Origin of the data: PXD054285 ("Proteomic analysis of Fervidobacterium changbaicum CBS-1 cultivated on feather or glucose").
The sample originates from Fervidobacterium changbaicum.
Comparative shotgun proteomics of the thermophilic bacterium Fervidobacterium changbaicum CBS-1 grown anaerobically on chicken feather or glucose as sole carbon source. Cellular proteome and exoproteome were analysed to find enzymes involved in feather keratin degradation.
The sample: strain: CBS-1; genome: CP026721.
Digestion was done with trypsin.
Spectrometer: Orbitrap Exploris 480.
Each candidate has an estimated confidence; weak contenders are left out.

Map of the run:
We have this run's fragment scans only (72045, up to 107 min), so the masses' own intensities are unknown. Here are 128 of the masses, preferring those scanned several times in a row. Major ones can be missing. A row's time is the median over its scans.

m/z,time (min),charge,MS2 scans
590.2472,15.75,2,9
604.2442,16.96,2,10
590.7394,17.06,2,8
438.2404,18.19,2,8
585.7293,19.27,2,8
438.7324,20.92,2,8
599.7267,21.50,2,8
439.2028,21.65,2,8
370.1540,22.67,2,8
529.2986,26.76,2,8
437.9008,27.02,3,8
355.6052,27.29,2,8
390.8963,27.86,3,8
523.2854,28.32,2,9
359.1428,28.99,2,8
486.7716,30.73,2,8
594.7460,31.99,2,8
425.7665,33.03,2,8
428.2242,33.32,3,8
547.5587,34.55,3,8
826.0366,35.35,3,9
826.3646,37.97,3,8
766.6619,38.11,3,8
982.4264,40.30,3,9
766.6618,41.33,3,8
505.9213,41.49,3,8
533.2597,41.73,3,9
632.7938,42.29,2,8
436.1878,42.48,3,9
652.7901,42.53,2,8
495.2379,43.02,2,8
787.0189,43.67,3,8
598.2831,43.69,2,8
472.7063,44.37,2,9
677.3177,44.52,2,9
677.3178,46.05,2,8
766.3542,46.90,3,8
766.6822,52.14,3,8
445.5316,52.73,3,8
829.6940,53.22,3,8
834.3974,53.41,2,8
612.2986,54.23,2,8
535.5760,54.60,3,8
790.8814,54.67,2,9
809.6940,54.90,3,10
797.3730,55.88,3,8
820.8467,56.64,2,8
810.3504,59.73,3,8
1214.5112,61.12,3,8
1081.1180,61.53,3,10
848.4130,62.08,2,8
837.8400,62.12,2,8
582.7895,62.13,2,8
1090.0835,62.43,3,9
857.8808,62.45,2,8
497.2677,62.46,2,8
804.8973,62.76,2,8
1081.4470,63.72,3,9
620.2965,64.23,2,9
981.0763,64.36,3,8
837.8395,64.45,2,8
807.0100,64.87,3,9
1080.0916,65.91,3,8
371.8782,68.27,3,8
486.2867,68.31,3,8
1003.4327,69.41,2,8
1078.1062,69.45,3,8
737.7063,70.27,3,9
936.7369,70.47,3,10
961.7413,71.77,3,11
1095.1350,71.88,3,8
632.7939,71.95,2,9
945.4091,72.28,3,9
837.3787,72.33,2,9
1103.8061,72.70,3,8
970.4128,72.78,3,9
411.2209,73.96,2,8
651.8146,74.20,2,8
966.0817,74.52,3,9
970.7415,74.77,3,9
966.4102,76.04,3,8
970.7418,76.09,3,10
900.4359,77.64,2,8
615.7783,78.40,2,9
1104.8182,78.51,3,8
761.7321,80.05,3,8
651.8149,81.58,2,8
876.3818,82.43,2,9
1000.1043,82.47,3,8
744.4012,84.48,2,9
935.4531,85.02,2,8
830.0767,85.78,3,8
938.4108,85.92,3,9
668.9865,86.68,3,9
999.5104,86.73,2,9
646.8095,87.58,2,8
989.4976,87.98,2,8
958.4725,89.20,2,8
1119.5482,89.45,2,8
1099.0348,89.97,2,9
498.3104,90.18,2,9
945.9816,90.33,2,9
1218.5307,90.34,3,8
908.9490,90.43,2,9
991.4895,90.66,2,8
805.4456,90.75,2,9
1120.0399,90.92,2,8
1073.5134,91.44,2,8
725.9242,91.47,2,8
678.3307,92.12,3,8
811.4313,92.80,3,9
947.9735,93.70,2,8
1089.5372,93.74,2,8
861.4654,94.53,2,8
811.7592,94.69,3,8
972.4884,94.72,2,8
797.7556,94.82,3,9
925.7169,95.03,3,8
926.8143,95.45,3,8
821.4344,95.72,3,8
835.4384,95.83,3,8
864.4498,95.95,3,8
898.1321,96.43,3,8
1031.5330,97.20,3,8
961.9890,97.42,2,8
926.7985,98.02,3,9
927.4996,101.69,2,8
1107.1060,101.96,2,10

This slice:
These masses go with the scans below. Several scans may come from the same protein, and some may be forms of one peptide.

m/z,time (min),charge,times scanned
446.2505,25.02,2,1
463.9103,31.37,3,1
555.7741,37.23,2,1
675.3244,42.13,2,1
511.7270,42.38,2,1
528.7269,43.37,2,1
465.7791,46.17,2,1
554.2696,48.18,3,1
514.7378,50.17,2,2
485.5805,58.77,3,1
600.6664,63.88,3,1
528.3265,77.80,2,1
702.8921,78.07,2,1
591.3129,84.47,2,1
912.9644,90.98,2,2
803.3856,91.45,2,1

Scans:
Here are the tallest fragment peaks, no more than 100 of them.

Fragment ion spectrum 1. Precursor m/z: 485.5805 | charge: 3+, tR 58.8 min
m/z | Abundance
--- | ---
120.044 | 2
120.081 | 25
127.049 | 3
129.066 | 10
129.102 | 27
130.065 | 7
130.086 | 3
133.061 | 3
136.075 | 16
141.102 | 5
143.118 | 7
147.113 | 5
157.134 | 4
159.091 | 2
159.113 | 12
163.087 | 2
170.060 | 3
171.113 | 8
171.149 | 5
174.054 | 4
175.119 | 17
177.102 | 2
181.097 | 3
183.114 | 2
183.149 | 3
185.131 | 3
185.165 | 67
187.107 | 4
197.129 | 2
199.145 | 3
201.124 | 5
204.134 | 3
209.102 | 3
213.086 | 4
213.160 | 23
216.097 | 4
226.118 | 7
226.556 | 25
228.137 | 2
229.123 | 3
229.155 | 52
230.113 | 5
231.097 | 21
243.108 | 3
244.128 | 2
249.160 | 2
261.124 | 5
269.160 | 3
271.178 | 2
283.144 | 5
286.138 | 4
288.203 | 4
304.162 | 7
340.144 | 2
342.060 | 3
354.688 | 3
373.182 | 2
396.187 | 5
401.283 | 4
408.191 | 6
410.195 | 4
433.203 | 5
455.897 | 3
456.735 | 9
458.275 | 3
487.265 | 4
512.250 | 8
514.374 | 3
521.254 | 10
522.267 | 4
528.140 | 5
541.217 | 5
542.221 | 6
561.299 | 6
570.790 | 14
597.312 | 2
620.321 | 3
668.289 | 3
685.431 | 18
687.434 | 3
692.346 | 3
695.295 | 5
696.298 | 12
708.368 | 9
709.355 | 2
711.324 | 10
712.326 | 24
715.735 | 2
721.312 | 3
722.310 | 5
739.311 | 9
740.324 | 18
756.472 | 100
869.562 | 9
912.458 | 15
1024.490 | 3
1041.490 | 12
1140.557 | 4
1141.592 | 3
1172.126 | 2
Candidate peptides:
  AGSVVEGFFKEER (secure, 99%)
Ion assignments:
- imm. F, 120.08
- b2, 129.07
- y1, 175.12
- b3, 216.10
- y2, 304.16
- y5++, 354.69
- y3, 433.20
- y7++, 456.74
- y8-H2O++, 512.25
- y8++, 521.25
- y4, 561.30
- y9++, 570.79
- y10++, 620.32
- y12++, 692.35
- y5, 708.37
- y7, 912.46
- y8, 1041.49
- y9, 1140.56
Likely also present: VIAGNIILR (2+, m/z 484.82): b2 213.16, y2 288.20, y4 514.37, y6 685.43, y7 756.47, y8 869.56

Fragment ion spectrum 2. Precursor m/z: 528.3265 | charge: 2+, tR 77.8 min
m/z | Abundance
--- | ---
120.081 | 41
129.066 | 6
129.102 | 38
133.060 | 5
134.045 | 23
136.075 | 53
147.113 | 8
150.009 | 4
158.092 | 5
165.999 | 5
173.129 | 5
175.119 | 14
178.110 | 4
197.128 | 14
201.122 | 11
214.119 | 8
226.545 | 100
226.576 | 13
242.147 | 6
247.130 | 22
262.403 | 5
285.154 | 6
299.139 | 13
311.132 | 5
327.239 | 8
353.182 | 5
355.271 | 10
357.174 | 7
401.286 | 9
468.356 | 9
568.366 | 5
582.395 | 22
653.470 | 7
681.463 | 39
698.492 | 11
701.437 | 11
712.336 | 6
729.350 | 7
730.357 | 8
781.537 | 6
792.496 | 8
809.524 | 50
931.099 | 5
Candidate peptides:
  KLILGGVQID (secure, 99%)
Ion assignments:
- y1, 134.05
- int GGV, 214.12
- y2, 247.13
- int GVQ, 285.15
- b3, 355.27
- y3-H2O, 357.17
- b4, 468.36
- b6, 582.40
- a7, 653.47
- b7, 681.46
- b8-NH3, 792.50
- b8, 809.52

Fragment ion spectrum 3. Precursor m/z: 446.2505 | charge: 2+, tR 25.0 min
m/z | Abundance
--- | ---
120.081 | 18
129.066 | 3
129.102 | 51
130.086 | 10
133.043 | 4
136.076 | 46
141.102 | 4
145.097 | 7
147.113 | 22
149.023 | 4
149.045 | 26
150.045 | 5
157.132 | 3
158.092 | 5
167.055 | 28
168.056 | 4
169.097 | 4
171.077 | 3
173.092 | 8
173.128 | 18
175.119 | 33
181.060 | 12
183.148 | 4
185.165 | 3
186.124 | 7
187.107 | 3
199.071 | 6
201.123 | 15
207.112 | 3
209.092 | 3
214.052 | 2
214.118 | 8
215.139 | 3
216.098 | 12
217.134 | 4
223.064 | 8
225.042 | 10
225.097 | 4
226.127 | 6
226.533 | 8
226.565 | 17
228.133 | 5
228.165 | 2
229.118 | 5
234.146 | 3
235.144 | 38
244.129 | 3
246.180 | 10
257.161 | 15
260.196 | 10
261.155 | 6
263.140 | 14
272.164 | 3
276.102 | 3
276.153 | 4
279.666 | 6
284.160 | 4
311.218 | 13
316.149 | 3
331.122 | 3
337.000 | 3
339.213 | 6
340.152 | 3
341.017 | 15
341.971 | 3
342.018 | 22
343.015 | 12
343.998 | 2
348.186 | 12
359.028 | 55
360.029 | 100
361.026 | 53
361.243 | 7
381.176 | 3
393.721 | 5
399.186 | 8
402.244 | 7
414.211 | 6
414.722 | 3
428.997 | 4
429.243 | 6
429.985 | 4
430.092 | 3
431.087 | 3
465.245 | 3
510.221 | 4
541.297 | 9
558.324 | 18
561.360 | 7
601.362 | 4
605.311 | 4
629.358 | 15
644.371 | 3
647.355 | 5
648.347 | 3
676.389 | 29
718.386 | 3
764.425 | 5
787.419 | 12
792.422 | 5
Candidate peptides:
  VYAPISNK (probable, 85%)
Ion assignments:
- y1-H2O, 129.10
- y1-NH3, 130.09
- imm. Y, 136.08
- y1, 147.11
- a2, 235.14
- y2-NH3, 244.13
- y2, 261.16
- b2, 263.14
- y5++, 279.67
- y3, 348.19
- y5-NH3, 541.30
- y5, 558.32
- y6, 629.36
- y7, 792.42

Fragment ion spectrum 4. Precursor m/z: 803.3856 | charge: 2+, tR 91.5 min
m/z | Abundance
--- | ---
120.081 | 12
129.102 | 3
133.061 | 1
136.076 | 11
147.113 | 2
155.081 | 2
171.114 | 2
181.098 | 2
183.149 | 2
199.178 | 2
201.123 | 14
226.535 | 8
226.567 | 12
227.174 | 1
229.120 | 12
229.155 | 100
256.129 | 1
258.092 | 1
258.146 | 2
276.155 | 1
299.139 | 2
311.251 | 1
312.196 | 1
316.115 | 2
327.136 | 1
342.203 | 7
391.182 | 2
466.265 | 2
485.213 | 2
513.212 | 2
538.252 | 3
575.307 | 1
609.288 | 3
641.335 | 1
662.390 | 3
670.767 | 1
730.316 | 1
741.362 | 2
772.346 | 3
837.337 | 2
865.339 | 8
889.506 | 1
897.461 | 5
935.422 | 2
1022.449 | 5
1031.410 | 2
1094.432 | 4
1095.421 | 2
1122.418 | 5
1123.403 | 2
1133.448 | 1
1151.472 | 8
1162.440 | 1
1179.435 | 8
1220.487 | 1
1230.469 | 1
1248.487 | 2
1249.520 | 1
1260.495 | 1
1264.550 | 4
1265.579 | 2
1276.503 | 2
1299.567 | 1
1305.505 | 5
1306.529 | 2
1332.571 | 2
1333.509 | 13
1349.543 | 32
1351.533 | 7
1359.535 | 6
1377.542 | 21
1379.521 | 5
Candidate peptides:
  DIILESYYAFDEK (secure, 99%)
Ion assignments:
- imm. F, 120.08
- y1-H2O, 129.10
- imm. Y, 136.08
- y1, 147.11
- a2, 201.12
- b2, 229.12
- y2-H2O, 258.15
- y2, 276.16
- b3, 342.20
- y3, 391.18
- y4, 538.25
- y5, 609.29
- y6, 772.35
- y7, 935.42
- y8, 1022.45
- y9, 1151.47

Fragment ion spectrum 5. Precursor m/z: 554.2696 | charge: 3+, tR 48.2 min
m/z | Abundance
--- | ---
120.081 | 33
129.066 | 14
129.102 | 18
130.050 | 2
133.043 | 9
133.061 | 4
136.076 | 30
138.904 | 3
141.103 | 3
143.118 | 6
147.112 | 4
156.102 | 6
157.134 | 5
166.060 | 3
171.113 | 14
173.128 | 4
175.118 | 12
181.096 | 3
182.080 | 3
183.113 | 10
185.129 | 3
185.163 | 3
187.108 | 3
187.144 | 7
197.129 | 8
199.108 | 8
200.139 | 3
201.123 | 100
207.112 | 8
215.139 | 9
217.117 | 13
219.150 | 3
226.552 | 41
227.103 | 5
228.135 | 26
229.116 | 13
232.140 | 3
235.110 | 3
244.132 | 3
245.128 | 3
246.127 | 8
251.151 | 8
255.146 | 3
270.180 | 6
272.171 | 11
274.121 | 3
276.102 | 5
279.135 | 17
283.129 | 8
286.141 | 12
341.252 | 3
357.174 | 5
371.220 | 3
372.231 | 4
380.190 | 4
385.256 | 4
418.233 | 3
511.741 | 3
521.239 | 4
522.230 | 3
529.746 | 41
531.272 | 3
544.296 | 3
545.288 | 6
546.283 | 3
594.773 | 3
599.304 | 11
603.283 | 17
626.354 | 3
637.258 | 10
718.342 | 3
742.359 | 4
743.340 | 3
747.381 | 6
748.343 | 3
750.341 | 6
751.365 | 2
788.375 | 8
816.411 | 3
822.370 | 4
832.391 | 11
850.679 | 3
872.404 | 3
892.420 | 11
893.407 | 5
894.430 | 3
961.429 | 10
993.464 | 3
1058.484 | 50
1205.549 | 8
Candidate peptides:
  DIGAVFPENDENKGR (secure, 99%)
Ion assignments:
- imm. F, 120.08
- y1, 175.12
- a2, 201.12
- int GAV, 228.14
- b2, 229.12
- y2, 232.14
- b3, 286.14
- b4, 357.17
- y9-NH3++, 521.24
- y9++, 529.75
- y10-NH3++, 594.77
- y10++, 603.28
- y6, 718.34
- y7, 832.39
- y8, 961.43
- b10, 1058.48
- y10, 1205.55

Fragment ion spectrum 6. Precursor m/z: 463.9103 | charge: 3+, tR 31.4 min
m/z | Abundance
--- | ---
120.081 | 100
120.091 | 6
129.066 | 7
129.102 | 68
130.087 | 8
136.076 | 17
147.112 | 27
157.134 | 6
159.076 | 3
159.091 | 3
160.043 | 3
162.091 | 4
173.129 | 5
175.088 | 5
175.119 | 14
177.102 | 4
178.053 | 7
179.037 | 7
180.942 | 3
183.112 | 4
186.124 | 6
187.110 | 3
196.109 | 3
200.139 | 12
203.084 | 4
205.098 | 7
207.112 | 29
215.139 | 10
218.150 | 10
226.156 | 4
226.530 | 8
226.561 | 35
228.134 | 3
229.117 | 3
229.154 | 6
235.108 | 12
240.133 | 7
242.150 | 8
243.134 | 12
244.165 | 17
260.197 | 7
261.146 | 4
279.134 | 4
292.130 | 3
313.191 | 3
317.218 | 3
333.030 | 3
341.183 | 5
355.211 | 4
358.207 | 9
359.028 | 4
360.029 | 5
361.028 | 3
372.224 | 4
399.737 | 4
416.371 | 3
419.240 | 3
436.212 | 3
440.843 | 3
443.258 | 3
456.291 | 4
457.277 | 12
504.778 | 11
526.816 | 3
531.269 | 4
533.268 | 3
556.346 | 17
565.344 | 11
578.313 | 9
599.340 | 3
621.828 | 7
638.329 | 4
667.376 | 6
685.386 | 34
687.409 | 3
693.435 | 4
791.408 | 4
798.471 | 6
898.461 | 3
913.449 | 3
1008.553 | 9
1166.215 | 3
Candidate peptides:
  FSFGEEKPIHAK (secure, 99%)
Ion assignments:
- imm. F, 120.08
- y1-H2O, 129.10
- y1-NH3, 130.09
- y1, 147.11
- y2-H2O, 200.14
- a2, 207.11
- y2, 218.15
- b2, 235.11
- int SFG, 292.13
- y3, 355.21
- int PIHA, 419.24
- y9++, 504.78
- y5, 565.34
- y10++, 578.31
- y11++, 621.83
- y6, 693.44
- y9, 1008.55

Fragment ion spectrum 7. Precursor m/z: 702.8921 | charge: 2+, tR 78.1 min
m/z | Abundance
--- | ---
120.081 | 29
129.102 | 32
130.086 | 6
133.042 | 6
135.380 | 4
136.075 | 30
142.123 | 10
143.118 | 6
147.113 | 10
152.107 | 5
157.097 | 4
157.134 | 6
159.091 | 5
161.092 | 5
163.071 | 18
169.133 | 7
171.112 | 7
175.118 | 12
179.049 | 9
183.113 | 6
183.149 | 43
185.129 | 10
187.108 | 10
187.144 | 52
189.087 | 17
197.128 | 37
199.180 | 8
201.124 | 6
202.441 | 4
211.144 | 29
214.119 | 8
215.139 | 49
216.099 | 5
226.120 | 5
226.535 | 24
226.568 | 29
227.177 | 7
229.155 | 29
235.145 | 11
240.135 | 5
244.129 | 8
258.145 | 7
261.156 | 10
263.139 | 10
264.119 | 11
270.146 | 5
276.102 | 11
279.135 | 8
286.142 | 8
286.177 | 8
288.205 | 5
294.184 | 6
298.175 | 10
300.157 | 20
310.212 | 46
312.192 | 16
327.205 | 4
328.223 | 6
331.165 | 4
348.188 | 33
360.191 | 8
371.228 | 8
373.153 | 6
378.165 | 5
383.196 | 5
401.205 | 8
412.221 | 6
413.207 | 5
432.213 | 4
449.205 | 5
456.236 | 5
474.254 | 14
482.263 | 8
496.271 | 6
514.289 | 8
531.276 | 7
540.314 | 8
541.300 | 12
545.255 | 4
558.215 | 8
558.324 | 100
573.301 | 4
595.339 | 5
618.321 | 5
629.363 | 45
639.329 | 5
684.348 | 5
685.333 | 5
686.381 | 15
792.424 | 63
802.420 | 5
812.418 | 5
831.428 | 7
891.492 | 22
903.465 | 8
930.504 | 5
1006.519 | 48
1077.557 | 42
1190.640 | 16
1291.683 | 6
Compared with scan 3, the neutral mass is about 513.28 Da heavier. The peaks in common include scan 3's y1, y2, y3, y5, y6 and y7.
Candidate peptides:
  LTLADVYAPISNK (secure, 99%)
Ion assignments:
- y1-H2O, 129.10
- y1-NH3, 130.09
- imm. Y, 136.08
- y1, 147.11
- int LA-CO, 157.13
- int IS-H2O, 183.11
- int PI-CO, 183.15
- int LA, 185.13
- a2, 187.14
- b2-H2O, 197.13
- int IS, 201.12
- int PI, 211.14
- b2, 215.14
- int VY-CO, 235.15
- y2-NH3, 244.13
- y2, 261.16
- int VY, 263.14
- int TLA, 286.18
- int PIS, 298.18
- int LAD, 300.16
- b3-H2O, 310.21
- b3, 328.22
- y3, 348.19
- int DVY, 378.17
- int TLAD, 401.21
- int PISN, 412.22
- int ADVY, 449.21
- b5-H2O, 496.27
- b5, 514.29
- y5-H2O, 540.31
- y5-NH3, 541.30
- y5, 558.32
- b6-H2O, 595.34
- y6, 629.36
- y7, 792.42
- y8, 891.49
- y9, 1006.52
- y10, 1077.56
- y11, 1190.64
- y12, 1291.68

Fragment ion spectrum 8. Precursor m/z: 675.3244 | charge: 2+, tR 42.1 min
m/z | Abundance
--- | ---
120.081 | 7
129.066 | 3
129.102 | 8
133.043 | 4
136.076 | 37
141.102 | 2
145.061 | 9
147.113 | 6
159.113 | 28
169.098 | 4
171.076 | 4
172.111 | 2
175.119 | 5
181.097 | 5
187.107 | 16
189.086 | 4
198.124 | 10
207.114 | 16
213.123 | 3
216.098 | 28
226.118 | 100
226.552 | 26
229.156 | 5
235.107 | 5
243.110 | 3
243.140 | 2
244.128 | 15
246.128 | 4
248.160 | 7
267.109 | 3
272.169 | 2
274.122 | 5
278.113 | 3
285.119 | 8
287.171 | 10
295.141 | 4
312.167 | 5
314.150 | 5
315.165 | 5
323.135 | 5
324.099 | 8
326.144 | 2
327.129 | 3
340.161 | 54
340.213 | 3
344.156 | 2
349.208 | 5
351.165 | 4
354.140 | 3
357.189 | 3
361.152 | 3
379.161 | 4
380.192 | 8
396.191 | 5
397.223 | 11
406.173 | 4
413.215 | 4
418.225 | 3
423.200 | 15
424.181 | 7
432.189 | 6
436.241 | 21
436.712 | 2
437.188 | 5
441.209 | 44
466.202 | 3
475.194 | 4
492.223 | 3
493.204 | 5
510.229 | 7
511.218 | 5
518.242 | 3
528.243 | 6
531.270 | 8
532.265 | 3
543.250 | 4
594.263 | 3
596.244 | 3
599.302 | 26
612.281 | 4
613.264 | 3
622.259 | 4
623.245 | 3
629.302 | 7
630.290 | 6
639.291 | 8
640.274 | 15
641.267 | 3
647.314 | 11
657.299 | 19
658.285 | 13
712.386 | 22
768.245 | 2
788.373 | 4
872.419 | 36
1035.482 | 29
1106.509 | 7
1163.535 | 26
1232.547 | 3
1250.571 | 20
Candidate peptides:
  VSGAYC(+57.02)IYSTTK (secure, 99%)
Ion assignments:
- int GA, 129.07
- y1-H2O, 129.10
- imm. C(cam), 133.04
- imm. Y, 136.08
- int SG, 145.06
- y1, 147.11
- a2, 159.11
- b2-H2O, 169.10
- int ST-H2O, 171.08
- b2, 187.11
- int ST, 189.09
- int AY-CO, 207.11
- int SGA, 216.10
- b3-H2O, 226.12
- int AY, 235.11
- b3, 244.13
- int C(+57.02)I-CO, 246.13
- y2, 248.16
- int C(+57.02)I, 274.12
- a4, 287.17
- b4, 315.17
- int YC(+57.02), 324.10
- y3, 349.21
- int SGAY, 379.16
- y4-H2O, 418.23
- y4, 436.24
- y7++, 436.71
- int YC(+57.02)I, 437.19
- y8++, 518.24
- y5, 599.30
- y6, 712.39
- y7, 872.42
- y8, 1035.48
- y9, 1106.51
- y10, 1163.54
- y11-H2O, 1232.55
- y11, 1250.57

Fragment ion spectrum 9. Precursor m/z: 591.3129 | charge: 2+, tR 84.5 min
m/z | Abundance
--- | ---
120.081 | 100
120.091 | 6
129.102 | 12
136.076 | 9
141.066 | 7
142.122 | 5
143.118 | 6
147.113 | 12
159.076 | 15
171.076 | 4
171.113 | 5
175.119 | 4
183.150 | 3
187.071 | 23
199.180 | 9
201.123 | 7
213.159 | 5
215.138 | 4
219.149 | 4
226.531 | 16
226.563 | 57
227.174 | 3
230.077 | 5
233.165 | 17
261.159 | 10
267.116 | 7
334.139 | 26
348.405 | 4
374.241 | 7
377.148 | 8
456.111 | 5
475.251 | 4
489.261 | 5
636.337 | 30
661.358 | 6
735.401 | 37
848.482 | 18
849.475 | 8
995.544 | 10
Candidate peptides:
  GEFLVFDNLK (secure, 99%)
Ion assignments:
- imm. F, 120.08
- y1-H2O, 129.10
- y1, 147.11
- a2, 159.08
- b2, 187.07
- int LV, 213.16
- int DN, 230.08
- int FL-CO, 233.17
- int FL, 261.16
- b3, 334.14
- y3, 374.24
- int LVFD, 475.25
- y4, 489.26
- y5, 636.34
- y6, 735.40
- y7, 848.48
- y8, 995.54

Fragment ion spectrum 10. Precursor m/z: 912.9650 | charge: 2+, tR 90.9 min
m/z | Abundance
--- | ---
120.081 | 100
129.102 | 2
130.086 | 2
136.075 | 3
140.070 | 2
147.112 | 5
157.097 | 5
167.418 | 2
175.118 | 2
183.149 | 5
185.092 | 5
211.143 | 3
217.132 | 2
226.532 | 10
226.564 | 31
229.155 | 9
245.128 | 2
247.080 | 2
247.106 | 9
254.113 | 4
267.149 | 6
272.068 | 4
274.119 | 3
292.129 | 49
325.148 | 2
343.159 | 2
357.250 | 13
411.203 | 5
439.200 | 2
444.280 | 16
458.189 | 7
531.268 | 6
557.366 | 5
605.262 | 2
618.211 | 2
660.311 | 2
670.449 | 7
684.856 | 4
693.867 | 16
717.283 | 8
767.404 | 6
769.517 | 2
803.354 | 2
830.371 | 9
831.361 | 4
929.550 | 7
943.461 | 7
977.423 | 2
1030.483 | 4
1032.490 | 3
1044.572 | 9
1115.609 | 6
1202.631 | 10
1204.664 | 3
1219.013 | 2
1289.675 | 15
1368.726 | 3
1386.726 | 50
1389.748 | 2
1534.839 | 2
Candidate peptides:
  SGFFPSSADC(+57.02)VIISPIK (secure, 99%)
Ion assignments:
- imm. F, 120.08
- y1-H2O, 129.10
- y1-NH3, 130.09
- y1, 147.11
- int PS-CO, 157.10
- int PI-CO, 183.15
- int PS, 185.09
- int PI, 211.14
- int FP-CO, 217.13
- int FP, 245.13
- b3-H2O, 274.12
- b3, 292.13
- int PSSA, 343.16
- y3, 357.25
- a4, 411.20
- b4, 439.20
- y4, 444.28
- int PSSAD, 458.19
- y5, 557.37
- y6, 670.45
- y13-H2O++, 684.86
- y13++, 693.87
- y14++, 767.40
- y7, 769.52
- y8, 929.55
- y9, 1044.57
- y10, 1115.61
- y11, 1202.63
- y12, 1289.68
- y13-H2O, 1368.73
- y13, 1386.73

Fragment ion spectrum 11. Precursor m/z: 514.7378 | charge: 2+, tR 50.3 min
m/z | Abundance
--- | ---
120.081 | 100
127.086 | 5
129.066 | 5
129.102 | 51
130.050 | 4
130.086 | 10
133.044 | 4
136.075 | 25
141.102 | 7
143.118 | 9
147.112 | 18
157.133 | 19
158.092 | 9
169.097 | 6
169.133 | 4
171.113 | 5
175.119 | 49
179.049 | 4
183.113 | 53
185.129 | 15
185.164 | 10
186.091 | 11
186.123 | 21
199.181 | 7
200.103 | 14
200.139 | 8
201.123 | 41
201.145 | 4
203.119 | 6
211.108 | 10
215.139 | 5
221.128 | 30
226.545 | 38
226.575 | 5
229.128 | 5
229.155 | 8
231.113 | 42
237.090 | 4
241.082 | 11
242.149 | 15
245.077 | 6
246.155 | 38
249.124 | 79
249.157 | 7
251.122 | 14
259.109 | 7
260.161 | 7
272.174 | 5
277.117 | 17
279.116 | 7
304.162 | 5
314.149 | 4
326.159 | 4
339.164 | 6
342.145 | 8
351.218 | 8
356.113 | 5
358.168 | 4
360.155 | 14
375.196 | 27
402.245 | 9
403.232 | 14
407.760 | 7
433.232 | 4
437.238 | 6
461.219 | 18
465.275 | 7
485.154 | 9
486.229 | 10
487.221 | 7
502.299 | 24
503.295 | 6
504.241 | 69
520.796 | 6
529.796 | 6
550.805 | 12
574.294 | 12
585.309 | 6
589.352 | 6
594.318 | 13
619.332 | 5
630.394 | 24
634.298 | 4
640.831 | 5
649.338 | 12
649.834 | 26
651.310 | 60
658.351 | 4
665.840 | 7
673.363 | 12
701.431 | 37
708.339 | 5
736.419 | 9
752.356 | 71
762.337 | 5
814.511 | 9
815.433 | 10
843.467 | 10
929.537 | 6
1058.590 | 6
Candidate peptides:
  EFTFEEAR (secure, 99%)
Ion assignments:
- imm. F, 120.08
- y1-NH3, 158.09
- y1, 175.12
- y2-NH3, 229.13
- y2, 246.16
- a2, 249.12
- b2-H2O, 259.11
- b2, 277.12
- y5++, 326.16
- y3-NH3, 358.17
- b3-H2O, 360.16
- y3, 375.20
- y4-H2O, 486.23
- y4, 504.24
- y5, 651.31
- y6, 752.36

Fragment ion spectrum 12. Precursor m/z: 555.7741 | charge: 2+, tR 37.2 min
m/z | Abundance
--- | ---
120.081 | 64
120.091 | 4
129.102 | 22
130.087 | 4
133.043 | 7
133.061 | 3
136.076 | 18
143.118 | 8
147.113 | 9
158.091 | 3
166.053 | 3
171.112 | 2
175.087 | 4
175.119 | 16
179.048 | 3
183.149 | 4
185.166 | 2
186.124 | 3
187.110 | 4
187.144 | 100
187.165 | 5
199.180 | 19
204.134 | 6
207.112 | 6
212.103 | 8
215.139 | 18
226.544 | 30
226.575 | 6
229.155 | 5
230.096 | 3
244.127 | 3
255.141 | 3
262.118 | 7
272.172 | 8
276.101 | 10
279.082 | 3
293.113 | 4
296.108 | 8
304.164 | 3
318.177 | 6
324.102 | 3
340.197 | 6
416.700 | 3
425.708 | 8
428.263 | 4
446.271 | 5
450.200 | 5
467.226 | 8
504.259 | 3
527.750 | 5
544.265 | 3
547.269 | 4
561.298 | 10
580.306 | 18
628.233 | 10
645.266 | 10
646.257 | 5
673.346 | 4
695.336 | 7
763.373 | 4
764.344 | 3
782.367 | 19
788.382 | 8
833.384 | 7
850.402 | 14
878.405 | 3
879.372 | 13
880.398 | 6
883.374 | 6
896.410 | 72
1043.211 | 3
Candidate peptides:
  TLNSDLYER (secure, 99%)
Ion assignments:
- imm. Y, 136.08
- y1-NH3, 158.09
- y1, 175.12
- a2, 187.14
- b2, 215.14
- int YE, 293.11
- y2, 304.16
- y3-NH3, 450.20
- y3, 467.23
- y4, 580.31
- y5, 695.34
- y6, 782.37
- y7-H2O, 878.41
- y7, 896.41

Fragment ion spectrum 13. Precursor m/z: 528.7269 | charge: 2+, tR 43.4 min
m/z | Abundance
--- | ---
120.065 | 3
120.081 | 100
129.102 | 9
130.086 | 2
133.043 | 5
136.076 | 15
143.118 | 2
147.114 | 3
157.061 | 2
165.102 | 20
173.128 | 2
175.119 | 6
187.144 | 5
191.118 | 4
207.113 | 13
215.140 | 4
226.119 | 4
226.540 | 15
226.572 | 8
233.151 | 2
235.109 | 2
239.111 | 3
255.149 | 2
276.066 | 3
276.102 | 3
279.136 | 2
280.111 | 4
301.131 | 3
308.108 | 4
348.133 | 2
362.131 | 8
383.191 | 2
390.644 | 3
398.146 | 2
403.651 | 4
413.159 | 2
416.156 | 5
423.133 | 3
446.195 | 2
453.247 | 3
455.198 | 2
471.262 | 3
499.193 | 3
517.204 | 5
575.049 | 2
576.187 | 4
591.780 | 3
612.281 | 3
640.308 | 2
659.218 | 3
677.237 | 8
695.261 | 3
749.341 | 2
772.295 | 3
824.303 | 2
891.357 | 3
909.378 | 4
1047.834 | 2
Candidate peptides:
  FC(+57.02)DYHTLT (secure, 99%)
Ion assignments:
- y1, 120.07
- imm. F, 120.08
- imm. C(cam), 133.04
- imm. Y, 136.08
- y2-H2O, 215.14
- y2, 233.15
- int HT, 239.11
- int C(+57.02)D, 276.07
- a2, 280.11
- int YH, 301.13
- b2, 308.11
- b5++, 362.13
- b6-H2O++, 403.65
- int DYH, 416.16
- b3, 423.13
- y7-H2O++, 446.20
- y4-H2O, 453.25
- y7++, 455.20
- y4, 471.26
- int DYHT, 517.20
- int C(+57.02)DYH, 576.19
- y6, 749.34
- b6, 824.30
- y7-H2O, 891.36
- y7, 909.38

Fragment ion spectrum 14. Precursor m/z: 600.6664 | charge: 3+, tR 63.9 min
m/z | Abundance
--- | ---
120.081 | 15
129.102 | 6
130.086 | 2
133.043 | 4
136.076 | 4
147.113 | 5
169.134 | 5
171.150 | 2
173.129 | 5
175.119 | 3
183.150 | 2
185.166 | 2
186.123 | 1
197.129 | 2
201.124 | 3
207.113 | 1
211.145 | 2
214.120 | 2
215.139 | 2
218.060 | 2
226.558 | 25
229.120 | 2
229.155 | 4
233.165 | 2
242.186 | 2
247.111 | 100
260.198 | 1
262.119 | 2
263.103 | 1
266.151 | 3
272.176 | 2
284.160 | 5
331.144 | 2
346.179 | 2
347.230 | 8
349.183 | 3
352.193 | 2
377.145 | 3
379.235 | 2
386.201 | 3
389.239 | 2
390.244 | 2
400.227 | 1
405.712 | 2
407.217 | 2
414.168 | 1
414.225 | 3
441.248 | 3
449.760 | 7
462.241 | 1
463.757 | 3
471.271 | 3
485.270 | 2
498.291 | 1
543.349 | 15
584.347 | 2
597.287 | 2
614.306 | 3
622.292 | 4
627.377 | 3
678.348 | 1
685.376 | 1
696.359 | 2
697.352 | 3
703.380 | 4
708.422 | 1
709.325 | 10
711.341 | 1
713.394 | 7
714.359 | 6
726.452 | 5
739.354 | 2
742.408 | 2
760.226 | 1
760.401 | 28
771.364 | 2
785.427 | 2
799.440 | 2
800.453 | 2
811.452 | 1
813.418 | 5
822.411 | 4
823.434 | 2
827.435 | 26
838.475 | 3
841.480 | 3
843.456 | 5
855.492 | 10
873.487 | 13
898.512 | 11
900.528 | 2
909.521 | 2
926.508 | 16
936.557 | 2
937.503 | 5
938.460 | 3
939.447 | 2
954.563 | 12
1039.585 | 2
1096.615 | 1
Candidate peptides:
  ISNRLENVLGC(+57.02)PVSIK picked at isotope +1 (secure, 99%)
Ion assignments:
- y1-H2O, 129.10
- y1-NH3, 130.09
- imm. C(cam), 133.04
- y1, 147.11
- a2, 173.13
- b2, 201.12
- y4-NH3++, 215.14
- y2-H2O, 242.19
- y2, 260.20
- int PVS-H2O, 266.15
- y5++, 272.18
- int PVS, 284.16
- int LGC(+57.02), 331.14
- y3, 347.23
- y6++, 352.19
- b7-NH3++, 405.71
- b7++, 414.23
- b8++, 463.76
- b4, 471.27
- y5, 543.35
- b5, 584.35
- y6-H2O, 685.38
- b6-NH3, 696.36
- y6, 703.38
- b6, 713.39
- y7, 760.40
- a7, 799.44
- b7, 827.44
- y15++, 843.46
- y8-H2O, 855.49
- y8, 873.49
- a8, 898.51
- b8, 926.51
- b9, 1039.59
- b10, 1096.62

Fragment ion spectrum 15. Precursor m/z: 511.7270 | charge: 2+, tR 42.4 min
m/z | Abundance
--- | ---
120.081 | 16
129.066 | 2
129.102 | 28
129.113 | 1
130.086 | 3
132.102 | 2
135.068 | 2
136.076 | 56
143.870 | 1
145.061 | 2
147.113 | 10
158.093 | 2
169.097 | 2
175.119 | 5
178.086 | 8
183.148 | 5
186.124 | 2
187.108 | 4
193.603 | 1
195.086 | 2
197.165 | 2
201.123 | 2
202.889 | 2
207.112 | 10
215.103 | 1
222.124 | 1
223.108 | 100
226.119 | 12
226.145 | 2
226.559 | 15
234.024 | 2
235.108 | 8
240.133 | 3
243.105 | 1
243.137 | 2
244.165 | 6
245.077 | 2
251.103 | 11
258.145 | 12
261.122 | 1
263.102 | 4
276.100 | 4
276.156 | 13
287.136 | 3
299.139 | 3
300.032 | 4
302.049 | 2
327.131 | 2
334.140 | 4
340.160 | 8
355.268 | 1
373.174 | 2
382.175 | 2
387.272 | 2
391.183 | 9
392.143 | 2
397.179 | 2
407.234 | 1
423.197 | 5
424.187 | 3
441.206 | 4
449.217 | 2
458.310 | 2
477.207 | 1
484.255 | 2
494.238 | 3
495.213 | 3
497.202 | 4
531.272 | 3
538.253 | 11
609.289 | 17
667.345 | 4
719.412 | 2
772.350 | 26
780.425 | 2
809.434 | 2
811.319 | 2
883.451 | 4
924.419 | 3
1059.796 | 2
Compared with scan 4, the neutral mass is about 583.32 Da lighter. Shared peaks include that scan's y1, y2, y3, y4, y5 and y6.
Candidate peptides:
  SYYAFDEK (secure, 99%)
Ion assignments:
- imm. F, 120.08
- y1-H2O, 129.10
- y1-NH3, 130.09
- imm. Y, 136.08
- y1, 147.11
- int YA-CO, 207.11
- a2, 223.11
- int YA, 235.11
- int DE, 245.08
- b2, 251.10
- y2-H2O, 258.15
- int FD, 263.10
- y2, 276.16
- int AFD, 334.14
- y3-H2O, 373.17
- int YAF, 382.18
- y3, 391.18
- int FDE, 392.14
- int YAFD, 497.20
- y4, 538.25
- y5, 609.29
- y6, 772.35

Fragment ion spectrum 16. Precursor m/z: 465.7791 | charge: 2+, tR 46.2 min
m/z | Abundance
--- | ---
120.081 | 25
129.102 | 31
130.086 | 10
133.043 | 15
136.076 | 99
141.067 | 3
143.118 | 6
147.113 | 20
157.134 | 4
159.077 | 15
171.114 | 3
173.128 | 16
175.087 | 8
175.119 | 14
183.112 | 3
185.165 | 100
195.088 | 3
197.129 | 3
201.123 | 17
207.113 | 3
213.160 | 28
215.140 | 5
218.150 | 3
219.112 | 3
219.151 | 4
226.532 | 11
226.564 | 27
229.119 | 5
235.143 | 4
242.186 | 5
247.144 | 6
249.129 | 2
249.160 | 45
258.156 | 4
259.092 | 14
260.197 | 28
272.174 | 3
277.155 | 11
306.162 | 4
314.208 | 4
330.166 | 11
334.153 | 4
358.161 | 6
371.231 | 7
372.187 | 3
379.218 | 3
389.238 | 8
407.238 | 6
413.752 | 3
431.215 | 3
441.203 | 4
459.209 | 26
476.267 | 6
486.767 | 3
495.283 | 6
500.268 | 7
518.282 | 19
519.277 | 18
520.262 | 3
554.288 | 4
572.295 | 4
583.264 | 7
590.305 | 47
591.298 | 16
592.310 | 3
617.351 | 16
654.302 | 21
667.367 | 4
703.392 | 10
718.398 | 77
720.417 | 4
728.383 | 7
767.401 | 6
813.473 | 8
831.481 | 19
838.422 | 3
Candidate peptides:
  VLTVEEIK (secure, 99%)
Ion assignments:
- y1-H2O, 129.10
- y1-NH3, 130.09
- y1, 147.11
- a2, 185.17
- b2, 213.16
- y2-H2O, 242.19
- y2, 260.20
- b3, 314.21
- int TVE, 330.17
- int VEE, 358.16
- y3-H2O, 371.23
- y3, 389.24
- y7-H2O++, 407.24
- int TVEE, 459.21
- y4-H2O, 500.27
- y4, 518.28
- y5, 617.35
- y6, 718.40
- y7-H2O, 813.47
- y7, 831.48

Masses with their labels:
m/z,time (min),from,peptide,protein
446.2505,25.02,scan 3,VYAPISNK,Peptidase M3 (A0AAE5XBJ8)
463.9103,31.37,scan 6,FSFGEEKPIHAK,ispF
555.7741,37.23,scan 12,TLNSDLYER,ispF
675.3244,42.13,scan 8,VSGAYC(+57.02)IYSTTK,Peptidase M3 (A0AAE5XBJ8)
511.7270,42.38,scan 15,SYYAFDEK,Peptidase M3 (A0AAE5XBJ8)
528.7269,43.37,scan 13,FC(+57.02)DYHTLT,ispF
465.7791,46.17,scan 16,VLTVEEIK,Peptidase M3 (A0AAE5XBJ8)
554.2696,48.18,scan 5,DIGAVFPENDENKGR,ispF
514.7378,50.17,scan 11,EFTFEEAR,Peptidase M3 (A0AAE5XBJ8)
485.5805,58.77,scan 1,AGSVVEGFFKEER,Peptidase M3 (A0AAE5XBJ8)
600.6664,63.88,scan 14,ISNRLENVLGC(+57.02)PVSIK picked at isotope +1,ispF
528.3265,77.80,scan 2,KLILGGVQID,ispF
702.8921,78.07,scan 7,LTLADVYAPISNK,Peptidase M3 (A0AAE5XBJ8)
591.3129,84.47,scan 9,GEFLVFDNLK,Peptidase M3 (A0AAE5XBJ8)
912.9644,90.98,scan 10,SGFFPSSADC(+57.02)VIISPIK,ispF
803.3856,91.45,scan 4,DIILESYYAFDEK,Peptidase M3 (A0AAE5XBJ8)

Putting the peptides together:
- Scans 1, 3, 4, 7, 8, 9, 11, 15 and 16: 9 peptides of Peptidase M3 (CBS1_05135, A0AAE5XBJ8). These scans cover residues 176-183, 279-291, 294-327, 337-348 and 402-411 of its 579 residues.
- Scans 2, 5, 6, 10, 12, 13 and 14: 7 peptides of 2-C-methyl-D-erythritol 2,4-cyclodiphosphate synthase (ispF, A0AAE5XCH9). These scans cover residues 143-163, 170-177, 191-200, 230-244, 260-276 and 284-299 of its 326 residues.